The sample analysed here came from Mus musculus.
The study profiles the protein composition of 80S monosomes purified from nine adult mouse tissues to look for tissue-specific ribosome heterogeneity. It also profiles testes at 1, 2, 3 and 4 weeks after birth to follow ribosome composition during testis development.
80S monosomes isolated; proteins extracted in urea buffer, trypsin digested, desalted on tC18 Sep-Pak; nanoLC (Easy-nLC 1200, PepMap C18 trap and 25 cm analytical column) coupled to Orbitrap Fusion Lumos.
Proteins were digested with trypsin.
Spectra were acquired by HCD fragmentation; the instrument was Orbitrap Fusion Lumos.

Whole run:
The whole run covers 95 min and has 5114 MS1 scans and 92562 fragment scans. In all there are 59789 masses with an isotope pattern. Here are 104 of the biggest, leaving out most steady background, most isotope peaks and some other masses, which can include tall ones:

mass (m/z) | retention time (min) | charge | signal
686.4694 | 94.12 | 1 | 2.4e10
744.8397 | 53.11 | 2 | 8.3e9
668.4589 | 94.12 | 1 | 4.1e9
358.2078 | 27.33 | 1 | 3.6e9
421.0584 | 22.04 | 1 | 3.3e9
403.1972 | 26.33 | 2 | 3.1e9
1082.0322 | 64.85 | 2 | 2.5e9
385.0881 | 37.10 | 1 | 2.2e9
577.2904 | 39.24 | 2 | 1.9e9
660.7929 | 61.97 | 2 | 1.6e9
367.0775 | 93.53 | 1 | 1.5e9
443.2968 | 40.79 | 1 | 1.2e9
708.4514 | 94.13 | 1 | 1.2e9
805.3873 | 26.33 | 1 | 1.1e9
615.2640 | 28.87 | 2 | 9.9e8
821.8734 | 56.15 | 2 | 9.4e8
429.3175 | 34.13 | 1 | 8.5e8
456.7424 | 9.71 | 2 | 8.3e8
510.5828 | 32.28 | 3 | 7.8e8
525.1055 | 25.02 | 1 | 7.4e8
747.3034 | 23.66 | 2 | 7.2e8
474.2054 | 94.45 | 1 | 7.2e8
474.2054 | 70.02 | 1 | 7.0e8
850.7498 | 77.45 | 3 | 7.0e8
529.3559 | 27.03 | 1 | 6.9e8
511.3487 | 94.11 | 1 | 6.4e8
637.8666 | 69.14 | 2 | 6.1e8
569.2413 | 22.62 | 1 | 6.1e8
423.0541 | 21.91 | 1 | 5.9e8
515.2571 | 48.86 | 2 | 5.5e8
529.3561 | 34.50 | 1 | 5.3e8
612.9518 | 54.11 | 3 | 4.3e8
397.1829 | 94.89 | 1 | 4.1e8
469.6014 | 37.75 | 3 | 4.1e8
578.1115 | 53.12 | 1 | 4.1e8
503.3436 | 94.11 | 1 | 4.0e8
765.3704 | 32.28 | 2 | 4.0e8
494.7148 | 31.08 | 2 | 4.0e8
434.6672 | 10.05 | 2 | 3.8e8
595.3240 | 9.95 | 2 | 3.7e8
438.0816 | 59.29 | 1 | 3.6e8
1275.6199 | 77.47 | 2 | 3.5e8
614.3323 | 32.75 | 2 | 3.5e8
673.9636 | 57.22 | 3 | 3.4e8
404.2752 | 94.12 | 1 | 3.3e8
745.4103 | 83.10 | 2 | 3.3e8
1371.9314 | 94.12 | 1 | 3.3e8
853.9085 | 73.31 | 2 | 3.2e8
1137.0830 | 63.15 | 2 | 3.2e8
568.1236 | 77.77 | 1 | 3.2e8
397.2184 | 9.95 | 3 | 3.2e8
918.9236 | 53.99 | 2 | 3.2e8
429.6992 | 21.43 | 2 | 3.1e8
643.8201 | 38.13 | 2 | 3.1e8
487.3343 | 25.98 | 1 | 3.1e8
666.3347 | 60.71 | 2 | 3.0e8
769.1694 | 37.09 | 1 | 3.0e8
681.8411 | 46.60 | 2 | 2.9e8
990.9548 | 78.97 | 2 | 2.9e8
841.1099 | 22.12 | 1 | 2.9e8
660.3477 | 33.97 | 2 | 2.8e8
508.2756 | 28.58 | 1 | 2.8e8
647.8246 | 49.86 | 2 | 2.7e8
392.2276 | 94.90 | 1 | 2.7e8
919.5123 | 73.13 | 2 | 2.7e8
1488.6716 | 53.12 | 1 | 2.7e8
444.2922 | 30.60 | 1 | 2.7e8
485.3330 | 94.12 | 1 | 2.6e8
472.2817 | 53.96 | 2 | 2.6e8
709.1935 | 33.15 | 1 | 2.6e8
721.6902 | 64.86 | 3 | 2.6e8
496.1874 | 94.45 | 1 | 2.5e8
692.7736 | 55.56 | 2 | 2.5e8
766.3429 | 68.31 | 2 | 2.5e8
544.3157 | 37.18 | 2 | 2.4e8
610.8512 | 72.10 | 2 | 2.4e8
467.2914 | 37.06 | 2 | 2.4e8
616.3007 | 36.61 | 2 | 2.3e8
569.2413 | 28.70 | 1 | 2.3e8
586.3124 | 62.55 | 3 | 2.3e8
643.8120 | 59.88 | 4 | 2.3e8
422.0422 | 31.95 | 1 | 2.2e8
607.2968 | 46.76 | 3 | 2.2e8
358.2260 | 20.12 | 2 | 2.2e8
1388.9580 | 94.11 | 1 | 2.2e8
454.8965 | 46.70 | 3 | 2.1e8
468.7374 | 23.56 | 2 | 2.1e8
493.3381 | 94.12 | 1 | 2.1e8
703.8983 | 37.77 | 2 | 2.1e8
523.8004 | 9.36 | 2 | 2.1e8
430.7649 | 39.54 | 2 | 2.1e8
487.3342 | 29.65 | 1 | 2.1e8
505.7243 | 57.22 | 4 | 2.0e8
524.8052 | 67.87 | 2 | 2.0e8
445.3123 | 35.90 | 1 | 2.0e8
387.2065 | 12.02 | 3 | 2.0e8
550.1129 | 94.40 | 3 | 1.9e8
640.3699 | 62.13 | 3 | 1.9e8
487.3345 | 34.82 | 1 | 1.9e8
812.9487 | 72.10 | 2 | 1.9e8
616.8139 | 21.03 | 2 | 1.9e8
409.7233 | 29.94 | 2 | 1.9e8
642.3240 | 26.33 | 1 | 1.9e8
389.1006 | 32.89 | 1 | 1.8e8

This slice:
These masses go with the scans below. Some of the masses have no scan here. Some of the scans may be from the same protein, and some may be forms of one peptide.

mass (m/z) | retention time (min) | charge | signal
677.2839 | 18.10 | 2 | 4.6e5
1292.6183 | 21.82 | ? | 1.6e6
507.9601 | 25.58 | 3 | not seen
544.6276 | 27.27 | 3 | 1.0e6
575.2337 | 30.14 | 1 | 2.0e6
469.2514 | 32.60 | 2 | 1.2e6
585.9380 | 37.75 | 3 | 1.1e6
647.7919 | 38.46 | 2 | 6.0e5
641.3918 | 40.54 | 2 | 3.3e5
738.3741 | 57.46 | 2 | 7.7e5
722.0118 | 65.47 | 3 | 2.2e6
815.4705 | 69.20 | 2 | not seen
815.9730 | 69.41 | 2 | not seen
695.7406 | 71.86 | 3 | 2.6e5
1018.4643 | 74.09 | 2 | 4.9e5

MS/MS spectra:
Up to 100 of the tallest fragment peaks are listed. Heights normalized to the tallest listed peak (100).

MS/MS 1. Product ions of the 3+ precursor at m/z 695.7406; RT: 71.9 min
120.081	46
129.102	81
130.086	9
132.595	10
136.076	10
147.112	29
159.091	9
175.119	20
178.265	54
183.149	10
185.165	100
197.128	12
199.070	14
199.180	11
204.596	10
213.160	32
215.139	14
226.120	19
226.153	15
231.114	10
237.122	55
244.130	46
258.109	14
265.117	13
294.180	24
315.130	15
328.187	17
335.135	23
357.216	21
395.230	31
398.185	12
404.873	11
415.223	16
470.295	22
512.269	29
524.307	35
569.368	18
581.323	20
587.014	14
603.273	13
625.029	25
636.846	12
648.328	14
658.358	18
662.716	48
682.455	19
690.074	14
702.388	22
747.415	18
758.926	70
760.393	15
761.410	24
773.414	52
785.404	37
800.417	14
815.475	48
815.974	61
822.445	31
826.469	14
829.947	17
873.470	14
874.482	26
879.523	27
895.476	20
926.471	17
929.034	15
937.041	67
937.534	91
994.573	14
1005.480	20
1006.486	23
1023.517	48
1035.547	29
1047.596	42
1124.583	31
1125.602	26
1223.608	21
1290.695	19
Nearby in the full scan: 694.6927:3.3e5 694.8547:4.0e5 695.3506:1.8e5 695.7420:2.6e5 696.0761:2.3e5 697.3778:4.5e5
Shortlist:
* VLDKILIENPKQWLTFK, high
Source protein: N-acetyltaurine hydrolase (Pter, Q60866)
Peaks accounted for: 120.08: Imm-F, 129.10: y1-H2O, 130.09: y1-NH3, 147.11: y1, 159.09: Imm-W, 185.17: a2, 213.16: b2, 294.18: y2, 328.19: b3, 357.22: int(LDK), 395.23: y3, 470.30: int(LDKI), 524.31: y8^2, 569.37: b5, 581.32: y9^2, 625.03: y15^3, 636.85: y10-H2O^2, 662.72: y16^3, 682.46: b6, 690.07: prec-NH3^3, 702.39: y11^2, 758.93: y12^2, 815.48: y13^2, 815.97: y13^2 13C, 822.45: y6, 879.52: y14^2, 937.04: y15^2, 1047.60: y8, 1290.70: y10

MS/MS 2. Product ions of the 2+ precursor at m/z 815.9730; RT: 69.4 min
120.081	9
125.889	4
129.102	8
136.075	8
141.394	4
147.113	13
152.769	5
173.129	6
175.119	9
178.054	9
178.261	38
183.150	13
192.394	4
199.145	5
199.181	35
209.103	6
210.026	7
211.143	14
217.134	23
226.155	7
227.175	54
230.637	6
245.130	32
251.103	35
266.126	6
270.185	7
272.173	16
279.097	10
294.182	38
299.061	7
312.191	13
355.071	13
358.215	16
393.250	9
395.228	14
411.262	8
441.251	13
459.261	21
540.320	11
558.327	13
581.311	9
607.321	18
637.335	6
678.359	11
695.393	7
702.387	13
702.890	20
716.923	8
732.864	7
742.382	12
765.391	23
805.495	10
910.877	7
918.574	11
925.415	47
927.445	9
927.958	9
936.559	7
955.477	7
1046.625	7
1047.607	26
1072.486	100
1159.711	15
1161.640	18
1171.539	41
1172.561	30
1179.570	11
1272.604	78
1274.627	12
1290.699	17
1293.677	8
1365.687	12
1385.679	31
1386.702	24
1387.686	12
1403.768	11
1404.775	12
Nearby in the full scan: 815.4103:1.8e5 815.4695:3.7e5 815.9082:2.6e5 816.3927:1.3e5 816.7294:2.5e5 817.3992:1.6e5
Shortlist:
* ILIENPKQWLTFK picked at isotope +1, high
Source protein: N-acetyltaurine hydrolase (Pter, Q60866)
Peaks accounted for: 120.08: Imm-F, 129.10: y1-H2O, 147.11: y1, 199.18: a2, 227.18: b2, 294.18: y2, 395.23: y3, 637.34: y10-NH3^2, 702.39: y11^2, 702.89: y11^2 13C, 936.56: b8, 1047.61: y8, 1161.64: y9, 1290.70: y10, 1403.77: y11, 1404.78: y11 13C

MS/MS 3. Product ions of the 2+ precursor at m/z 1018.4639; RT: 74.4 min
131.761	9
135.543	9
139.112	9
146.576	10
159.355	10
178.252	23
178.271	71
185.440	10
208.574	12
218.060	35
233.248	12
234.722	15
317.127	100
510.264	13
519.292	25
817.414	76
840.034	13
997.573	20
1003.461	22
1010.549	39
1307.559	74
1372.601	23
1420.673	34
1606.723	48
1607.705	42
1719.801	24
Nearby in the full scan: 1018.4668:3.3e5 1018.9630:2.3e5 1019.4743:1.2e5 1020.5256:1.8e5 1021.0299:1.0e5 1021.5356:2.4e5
Shortlist:
* C[+57.0215]GVIGEIGC[+57.0215]SWPLTDSER, fairly high
Source protein: N-acetyltaurine hydrolase (Pter, Q60866)
Peaks accounted for: 218.06: b2, 317.13: b3, 817.41: y7, 1307.56: y11, 1420.67: y12, 1606.72: y14, 1719.80: y15

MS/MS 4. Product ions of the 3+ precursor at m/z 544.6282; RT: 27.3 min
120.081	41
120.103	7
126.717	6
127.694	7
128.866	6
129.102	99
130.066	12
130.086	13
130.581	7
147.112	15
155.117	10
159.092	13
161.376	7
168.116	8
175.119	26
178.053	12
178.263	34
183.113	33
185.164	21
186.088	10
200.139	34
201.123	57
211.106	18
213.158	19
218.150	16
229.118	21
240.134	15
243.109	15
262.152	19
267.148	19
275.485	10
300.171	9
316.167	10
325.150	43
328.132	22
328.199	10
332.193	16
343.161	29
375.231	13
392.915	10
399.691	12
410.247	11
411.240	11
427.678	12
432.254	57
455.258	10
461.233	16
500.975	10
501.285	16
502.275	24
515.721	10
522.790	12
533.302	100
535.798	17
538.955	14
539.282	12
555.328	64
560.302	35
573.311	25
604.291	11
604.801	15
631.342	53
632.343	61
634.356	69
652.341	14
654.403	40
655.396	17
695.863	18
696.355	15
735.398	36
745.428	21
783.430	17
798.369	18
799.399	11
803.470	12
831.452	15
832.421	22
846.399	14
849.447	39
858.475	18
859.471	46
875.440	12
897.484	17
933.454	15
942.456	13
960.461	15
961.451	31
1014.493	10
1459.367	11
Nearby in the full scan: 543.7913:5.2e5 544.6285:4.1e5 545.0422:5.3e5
Shortlist:
* AKGGGALVENTTTGLSR, high
Source protein: N-acetyltaurine hydrolase (Pter, Q60866)
Peaks accounted for: 120.08: b3-H2O^2, 175.12: y1, 183.11: b2-NH3, 186.09: int(GGA), 200.14: b2, 240.13: b3-NH3, 243.11: int(GGGA), 262.15: y2, 375.23: y3, 432.25: y4, 533.30: y5, 538.96: prec-NH3^3, 539.28: y10^2, 555.33: b7, 631.34: y12^2, 634.36: y6, 654.40: b8, 735.40: y7, 783.43: b9, 832.42: y8-NH3, 849.45: y8, 897.48: b10, 960.46: y9-H2O, 961.45: y9-NH3
Likely interfering peptide: EVNLAVENAK (2+), giving 147.11: y1, 218.15: y2, 229.12: b2, 332.19: y3, 343.16: b3, 461.23: y4, 560.30: y5, 858.48: y8

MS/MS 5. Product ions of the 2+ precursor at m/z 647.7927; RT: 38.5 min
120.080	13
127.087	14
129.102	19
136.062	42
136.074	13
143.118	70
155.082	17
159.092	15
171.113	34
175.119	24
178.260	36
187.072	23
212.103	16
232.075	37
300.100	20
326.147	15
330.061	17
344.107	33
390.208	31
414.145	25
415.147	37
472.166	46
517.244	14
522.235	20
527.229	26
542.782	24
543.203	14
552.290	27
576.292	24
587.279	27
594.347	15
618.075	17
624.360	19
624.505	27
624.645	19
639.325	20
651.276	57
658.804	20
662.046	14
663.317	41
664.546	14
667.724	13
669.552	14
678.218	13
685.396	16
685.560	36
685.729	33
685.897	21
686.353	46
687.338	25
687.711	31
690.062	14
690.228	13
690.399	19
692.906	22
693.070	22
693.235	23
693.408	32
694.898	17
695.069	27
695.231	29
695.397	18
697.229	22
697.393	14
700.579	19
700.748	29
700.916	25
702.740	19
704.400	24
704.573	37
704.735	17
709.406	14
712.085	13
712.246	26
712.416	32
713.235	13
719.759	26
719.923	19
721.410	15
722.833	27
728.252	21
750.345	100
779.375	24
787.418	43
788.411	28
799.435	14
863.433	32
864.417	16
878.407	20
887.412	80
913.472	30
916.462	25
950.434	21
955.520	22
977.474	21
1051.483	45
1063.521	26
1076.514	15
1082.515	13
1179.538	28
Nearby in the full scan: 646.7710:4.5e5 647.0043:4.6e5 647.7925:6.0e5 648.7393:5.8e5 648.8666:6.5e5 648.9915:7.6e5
Shortlist:
* EGMNIVEAM[+15.9949]ER, fairly high
Source protein: Peptidyl-prolyl cis-trans isomerase A (Ppia, P17742)
Peaks accounted for: 175.12: y1, 187.07: b2, 300.10: b3-H2O, 326.15: y5^2, 414.15: b4-H2O, 522.24: y4, 527.23: b5-H2O, 587.28: y5-CH4SO, 651.28: y5, 750.35: y6, 799.44: y7-CH4SO, 863.43: y7, 913.47: y8-CH4SO, 977.47: y8

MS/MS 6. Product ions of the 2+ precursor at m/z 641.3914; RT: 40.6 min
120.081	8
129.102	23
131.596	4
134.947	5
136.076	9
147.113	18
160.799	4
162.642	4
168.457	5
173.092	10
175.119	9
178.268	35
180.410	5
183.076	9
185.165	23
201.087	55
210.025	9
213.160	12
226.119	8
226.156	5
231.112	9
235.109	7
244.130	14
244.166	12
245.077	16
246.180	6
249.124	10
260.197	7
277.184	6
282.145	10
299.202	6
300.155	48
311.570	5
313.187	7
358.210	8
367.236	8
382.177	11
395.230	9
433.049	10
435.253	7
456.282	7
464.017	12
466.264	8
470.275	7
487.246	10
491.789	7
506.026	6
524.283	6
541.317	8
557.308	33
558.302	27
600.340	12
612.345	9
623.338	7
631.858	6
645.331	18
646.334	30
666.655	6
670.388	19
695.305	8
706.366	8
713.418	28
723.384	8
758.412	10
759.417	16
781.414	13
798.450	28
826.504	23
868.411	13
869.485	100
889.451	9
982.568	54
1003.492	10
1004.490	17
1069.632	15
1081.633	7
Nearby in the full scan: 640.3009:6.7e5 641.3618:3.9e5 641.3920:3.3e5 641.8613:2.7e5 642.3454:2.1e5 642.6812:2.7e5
Relative to scan 1, the neutral mass is about 803.43 Da lighter. The peaks in common include that scan's b2 and y1. Shifted by that mass: scan 1's y8 to 244.17 (y2 here).
Shortlist:
* VLDKILIENPK, high
Source protein: N-acetyltaurine hydrolase (Pter, Q60866)
Peaks accounted for: 129.10: y1-H2O, 147.11: y1, 185.17: a2, 213.16: b2, 226.16: y2-H2O, 244.17: y2, 358.21: y3, 456.28: b4, 487.25: y4, 600.34: y5, 713.42: y6, 826.50: y7, 1069.63: y9

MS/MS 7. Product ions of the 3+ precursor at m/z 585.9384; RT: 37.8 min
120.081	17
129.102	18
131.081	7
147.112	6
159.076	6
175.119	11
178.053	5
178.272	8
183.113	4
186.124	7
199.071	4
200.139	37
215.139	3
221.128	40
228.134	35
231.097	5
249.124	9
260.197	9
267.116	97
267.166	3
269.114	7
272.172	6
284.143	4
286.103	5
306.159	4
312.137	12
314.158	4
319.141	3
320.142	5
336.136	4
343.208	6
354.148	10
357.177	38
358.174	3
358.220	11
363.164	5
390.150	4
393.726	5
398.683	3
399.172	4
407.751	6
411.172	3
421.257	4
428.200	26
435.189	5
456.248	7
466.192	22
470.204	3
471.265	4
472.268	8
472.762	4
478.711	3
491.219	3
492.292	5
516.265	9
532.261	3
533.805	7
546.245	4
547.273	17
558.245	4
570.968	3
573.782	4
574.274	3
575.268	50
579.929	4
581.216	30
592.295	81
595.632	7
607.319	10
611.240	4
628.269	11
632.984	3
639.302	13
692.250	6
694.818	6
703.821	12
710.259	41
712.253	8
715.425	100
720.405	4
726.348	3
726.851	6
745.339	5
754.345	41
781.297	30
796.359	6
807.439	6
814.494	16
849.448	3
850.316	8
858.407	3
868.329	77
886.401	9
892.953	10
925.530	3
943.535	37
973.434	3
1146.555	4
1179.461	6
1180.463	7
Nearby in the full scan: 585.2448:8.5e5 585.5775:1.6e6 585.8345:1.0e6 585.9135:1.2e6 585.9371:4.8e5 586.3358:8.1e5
Shortlist:
* TFTEMDSHEEKVFR, high
Source protein: Coatomer subunit delta (Arcn1, Q5XJY5)
Peaks accounted for: 120.08: Imm-F, 175.12: y1, 221.13: a2, 249.12: b2, 421.26: y3, 516.27: y8^2, 573.78: y9^2, 579.93: prec-H2O^3, 639.30: y10^2, 694.82: y11-H2O^2, 703.82: y11^2, 745.34: y12-H2O^2, 754.35: y12^2, 807.44: y6, 1146.56: y9
Likely interfering peptide: GKELQPGSHVQSDKEIDAFVR (4+), giving 186.12: b2, 492.29: y4, 607.32: y5, 720.41: y6, 849.45: y7

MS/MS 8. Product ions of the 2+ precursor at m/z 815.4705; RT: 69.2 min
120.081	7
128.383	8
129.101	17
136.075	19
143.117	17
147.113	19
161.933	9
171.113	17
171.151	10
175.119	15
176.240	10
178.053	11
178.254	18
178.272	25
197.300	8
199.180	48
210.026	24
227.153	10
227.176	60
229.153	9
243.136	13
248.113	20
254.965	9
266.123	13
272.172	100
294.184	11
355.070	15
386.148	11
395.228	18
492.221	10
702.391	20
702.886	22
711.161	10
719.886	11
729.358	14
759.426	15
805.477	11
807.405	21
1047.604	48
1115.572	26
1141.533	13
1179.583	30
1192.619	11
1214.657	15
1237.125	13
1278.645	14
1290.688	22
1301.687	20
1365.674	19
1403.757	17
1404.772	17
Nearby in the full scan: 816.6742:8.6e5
Compared with scan 1, this peptide measures about 455.27 Da lighter. The peaks in common include scan 1's y1, y2, y3, y8, y10 and y11^2. Moved by the same mass: that scan's b6 to 227.18 (b2 here).
Shortlist:
* ILIENPKQWLTFK, high
Source protein: N-acetyltaurine hydrolase (Pter, Q60866)
Peaks accounted for: 120.08: Imm-F, 129.10: y1-H2O, 147.11: y1, 199.18: a2, 227.18: b2, 294.18: y2, 395.23: y3, 702.39: y11^2, 1047.60: y8, 1290.69: y10, 1403.76: y11, 1404.77: y11 13C

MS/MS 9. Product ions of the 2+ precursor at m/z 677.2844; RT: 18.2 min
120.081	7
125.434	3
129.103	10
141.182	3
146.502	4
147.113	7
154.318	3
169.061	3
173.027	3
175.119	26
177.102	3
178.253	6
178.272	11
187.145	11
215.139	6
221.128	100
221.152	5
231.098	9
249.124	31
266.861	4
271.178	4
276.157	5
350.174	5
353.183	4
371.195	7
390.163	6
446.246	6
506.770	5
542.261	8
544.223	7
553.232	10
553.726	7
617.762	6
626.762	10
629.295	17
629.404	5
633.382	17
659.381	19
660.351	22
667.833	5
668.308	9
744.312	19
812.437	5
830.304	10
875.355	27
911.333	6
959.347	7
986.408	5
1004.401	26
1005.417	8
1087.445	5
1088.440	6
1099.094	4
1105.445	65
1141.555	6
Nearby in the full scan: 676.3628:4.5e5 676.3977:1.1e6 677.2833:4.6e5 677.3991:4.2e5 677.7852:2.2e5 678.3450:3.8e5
Relative to scan 7, the neutral mass is about 402.24 Da lighter. Shared peaks include that scan's b2. Moved by the same mass, divided by the ion's charge: scan 7's y9 to 744.31 (y6 here), y12^2 to 553.23 (y9^2 here).
Shortlist:
* TFTEMDSHEEK, high
Source protein: Coatomer subunit delta (Arcn1, Q5XJY5)
Peaks accounted for: 120.08: Imm-F, 129.10: y1-H2O, 147.11: y1, 221.13: a2, 231.10: int(TE), 249.12: b2, 276.16: y2, 350.17: b3, 542.26: y4, 544.22: y9-H2O^2, 553.23: y9^2, 617.76: y10-H2O^2, 626.76: y10^2, 629.30: y5, 744.31: y6, 875.36: y7, 986.41: y8-H2O, 1004.40: y8, 1087.45: y9-H2O, 1088.44: y9-NH3, 1105.45: y9

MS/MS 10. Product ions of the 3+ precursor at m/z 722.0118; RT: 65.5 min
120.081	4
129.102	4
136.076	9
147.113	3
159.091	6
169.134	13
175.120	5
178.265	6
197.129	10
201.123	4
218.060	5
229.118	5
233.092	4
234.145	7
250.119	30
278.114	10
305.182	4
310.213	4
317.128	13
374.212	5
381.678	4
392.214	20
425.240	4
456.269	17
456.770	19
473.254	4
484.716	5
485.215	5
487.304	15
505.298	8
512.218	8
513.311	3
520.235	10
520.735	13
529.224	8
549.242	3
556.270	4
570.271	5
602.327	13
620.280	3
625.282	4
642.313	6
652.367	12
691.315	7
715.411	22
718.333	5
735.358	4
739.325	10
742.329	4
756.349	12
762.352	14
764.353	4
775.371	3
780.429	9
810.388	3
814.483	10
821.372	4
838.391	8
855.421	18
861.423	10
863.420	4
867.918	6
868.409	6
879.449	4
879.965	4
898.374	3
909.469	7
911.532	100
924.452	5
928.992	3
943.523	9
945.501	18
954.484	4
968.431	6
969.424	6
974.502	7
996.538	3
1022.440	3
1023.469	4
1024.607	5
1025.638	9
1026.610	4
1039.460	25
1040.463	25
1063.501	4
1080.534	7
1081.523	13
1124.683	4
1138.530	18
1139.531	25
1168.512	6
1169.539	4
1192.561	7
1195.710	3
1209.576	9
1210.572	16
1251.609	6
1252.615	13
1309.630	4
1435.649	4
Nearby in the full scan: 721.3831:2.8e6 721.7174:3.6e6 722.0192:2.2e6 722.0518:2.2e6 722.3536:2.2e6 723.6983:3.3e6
Relative to scan 3, the neutral mass is about 128.10 Da heavier. Recurring here: that scan's b2 and b3. Shifted by that mass: that scan's y7 to 945.50 (y8 here).
Shortlist:
* C[+57.0215]GVIGEIGC[+57.0215]SWPLTDSERK, fairly high
Source protein: N-acetyltaurine hydrolase (Pter, Q60866)
Peaks accounted for: 129.10: y1-H2O, 147.11: y1, 159.09: Imm-W, 218.06: b2, 317.13: b3, 473.25: y8^2, 718.33: y12^2, 735.36: y6, 924.45: y16^2, 945.50: y8
Likely interfering peptide: NYPEGHQAAAVLPVLDLAQR (3+), giving 175.12: y1, 278.11: b2, 374.21: y3, 602.33: y5, 715.41: y6, 814.48: y7, 911.53: y8, 1039.46: b10, 1138.53: b11, 1251.61: b12

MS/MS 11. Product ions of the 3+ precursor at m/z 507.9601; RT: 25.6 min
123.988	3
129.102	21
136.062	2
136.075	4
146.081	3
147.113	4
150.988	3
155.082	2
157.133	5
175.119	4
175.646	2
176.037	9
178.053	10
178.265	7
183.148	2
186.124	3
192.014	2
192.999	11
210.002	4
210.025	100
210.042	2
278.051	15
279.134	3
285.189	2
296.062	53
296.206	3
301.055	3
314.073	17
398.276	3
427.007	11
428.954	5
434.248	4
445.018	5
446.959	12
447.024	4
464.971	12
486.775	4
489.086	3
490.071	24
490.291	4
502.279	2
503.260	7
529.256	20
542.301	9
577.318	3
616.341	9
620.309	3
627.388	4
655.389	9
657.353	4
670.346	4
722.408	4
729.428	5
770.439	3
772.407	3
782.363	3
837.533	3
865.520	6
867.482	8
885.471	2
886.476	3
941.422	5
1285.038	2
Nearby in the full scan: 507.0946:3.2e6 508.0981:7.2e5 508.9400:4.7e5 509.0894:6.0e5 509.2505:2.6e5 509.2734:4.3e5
Shortlist:
* RIGTNLPLKPC[+57.0215]PR, fairly high
Source protein: Mitochondrial fission regulator 1-like (Mtfr1l, Q9CWE0)
Peaks accounted for: 175.12: y1, 434.25: y7^2, 502.28: prec-NH3^3, 529.26: y4, 542.30: b5, 655.39: b6, 657.35: y5, 770.44: y6, 837.53: a8, 865.52: b8, 867.48: y7

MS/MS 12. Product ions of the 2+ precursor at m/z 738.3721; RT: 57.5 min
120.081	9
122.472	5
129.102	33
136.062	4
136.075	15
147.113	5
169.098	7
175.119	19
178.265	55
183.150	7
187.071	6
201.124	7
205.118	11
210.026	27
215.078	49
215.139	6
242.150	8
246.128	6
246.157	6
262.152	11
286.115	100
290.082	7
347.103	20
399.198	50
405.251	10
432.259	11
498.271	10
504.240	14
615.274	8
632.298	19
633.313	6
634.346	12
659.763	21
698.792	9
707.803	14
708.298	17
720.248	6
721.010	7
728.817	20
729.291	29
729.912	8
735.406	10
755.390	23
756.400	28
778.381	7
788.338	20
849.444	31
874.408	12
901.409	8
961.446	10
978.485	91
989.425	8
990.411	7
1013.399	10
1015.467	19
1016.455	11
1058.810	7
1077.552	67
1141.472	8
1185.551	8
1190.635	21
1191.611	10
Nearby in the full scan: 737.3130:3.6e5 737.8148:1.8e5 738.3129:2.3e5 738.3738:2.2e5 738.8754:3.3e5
Compared with scan 4, the neutral mass is about 156.13 Da lighter. Shared peaks include scan 4's y1, y2, y4, y6, y7 and y8. Moved by the same mass: scan 4's b7 to 399.20 (b5 here), b8 to 498.27 (b6 here).
Shortlist:
* [+43.0058]-GGGALVENTTTGLSR, fairly high
Source protein: N-acetyltaurine hydrolase (Pter, Q60866)
Peaks accounted for: 175.12: y1, 201.12: int(LS), 215.08: b3, 242.15: int(GAL), 262.15: y2, 286.12: b4, 399.20: b5, 432.26: y4, 498.27: b6, 634.35: y6, 735.41: y7, 849.44: y8, 961.45: y9-NH3, 978.49: y9, 1077.55: y10, 1190.64: y11

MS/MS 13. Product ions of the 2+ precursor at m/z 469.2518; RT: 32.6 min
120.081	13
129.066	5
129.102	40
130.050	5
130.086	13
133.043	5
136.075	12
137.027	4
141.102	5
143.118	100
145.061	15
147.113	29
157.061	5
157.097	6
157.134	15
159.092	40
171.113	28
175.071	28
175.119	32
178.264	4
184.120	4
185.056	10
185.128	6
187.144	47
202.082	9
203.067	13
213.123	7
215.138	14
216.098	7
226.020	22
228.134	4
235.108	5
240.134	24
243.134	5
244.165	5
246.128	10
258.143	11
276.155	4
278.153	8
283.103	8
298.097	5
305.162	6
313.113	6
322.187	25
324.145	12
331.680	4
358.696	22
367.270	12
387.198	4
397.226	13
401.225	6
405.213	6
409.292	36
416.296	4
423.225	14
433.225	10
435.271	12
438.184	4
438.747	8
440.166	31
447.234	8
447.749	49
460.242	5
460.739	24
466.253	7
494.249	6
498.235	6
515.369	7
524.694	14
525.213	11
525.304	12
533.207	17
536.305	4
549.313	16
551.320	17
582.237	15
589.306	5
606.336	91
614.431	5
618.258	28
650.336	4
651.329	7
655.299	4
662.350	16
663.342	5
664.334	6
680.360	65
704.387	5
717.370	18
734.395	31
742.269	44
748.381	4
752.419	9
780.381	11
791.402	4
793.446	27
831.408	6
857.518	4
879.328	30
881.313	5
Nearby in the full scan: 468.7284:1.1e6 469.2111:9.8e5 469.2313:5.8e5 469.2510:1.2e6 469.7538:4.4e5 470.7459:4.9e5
Shortlist:
* [+43.0058]-TIEKFEK, fairly high
Source protein: Elongation factor 1-alpha 1 (Eef1a1, P10126) (or a close relative)
Peaks accounted for: 120.08: Imm-F, 129.10: y1-H2O, 130.09: y1-NH3, 145.06: b1, 147.11: y1, 240.13: b2-H2O, 258.14: b2, 276.16: y2, 331.68: b5^2, 387.20: b6-H2O^2, 397.23: y6^2, 405.21: y3-H2O, 423.23: y3, 460.24: prec-H2O^2, 460.74: prec-NH3^2, 551.32: y4, 662.35: b5, 663.34: y5-NH3, 680.36: y5, 791.40: b6, 793.45: y6

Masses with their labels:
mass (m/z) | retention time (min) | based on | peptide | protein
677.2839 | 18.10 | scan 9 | TFTEMDSHEEK | Arcn1
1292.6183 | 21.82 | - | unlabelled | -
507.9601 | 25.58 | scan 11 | RIGTNLPLKPC[+57.0215]PR | Mtfr1l
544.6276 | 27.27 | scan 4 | AKGGGALVENTTTGLSR | Pter
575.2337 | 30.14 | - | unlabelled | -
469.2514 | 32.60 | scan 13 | [+43.0058]-TIEKFEK | Eef1a1 (or a close relative)
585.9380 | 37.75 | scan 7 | TFTEMDSHEEKVFR | Arcn1
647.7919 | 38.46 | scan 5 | EGMNIVEAM[+15.9949]ER | Ppia
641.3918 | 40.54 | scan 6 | VLDKILIENPK | Pter
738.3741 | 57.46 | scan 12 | [+43.0058]-GGGALVENTTTGLSR | Pter
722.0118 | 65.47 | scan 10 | C[+57.0215]GVIGEIGC[+57.0215]SWPLTDSERK | Pter
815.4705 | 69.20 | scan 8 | ILIENPKQWLTFK | Pter
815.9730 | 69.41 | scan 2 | ILIENPKQWLTFK picked at isotope +1 | Pter
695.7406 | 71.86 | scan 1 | VLDKILIENPKQWLTFK | Pter
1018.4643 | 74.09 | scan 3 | C[+57.0215]GVIGEIGC[+57.0215]SWPLTDSER | Pter

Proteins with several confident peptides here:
- Scans 1, 2, 3, 4, 6, 8, 10 and 12: 7 peptides of N-acetyltaurine hydrolase (Pter, Q60866). These scans cover residues 89-105, 164-182 and 333-349 of its 349 residues.
- Scans 7 and 9: 2 peptides of Coatomer subunit delta (Arcn1, Q5XJY5). These scans cover residues 132-145 of its 511 residues.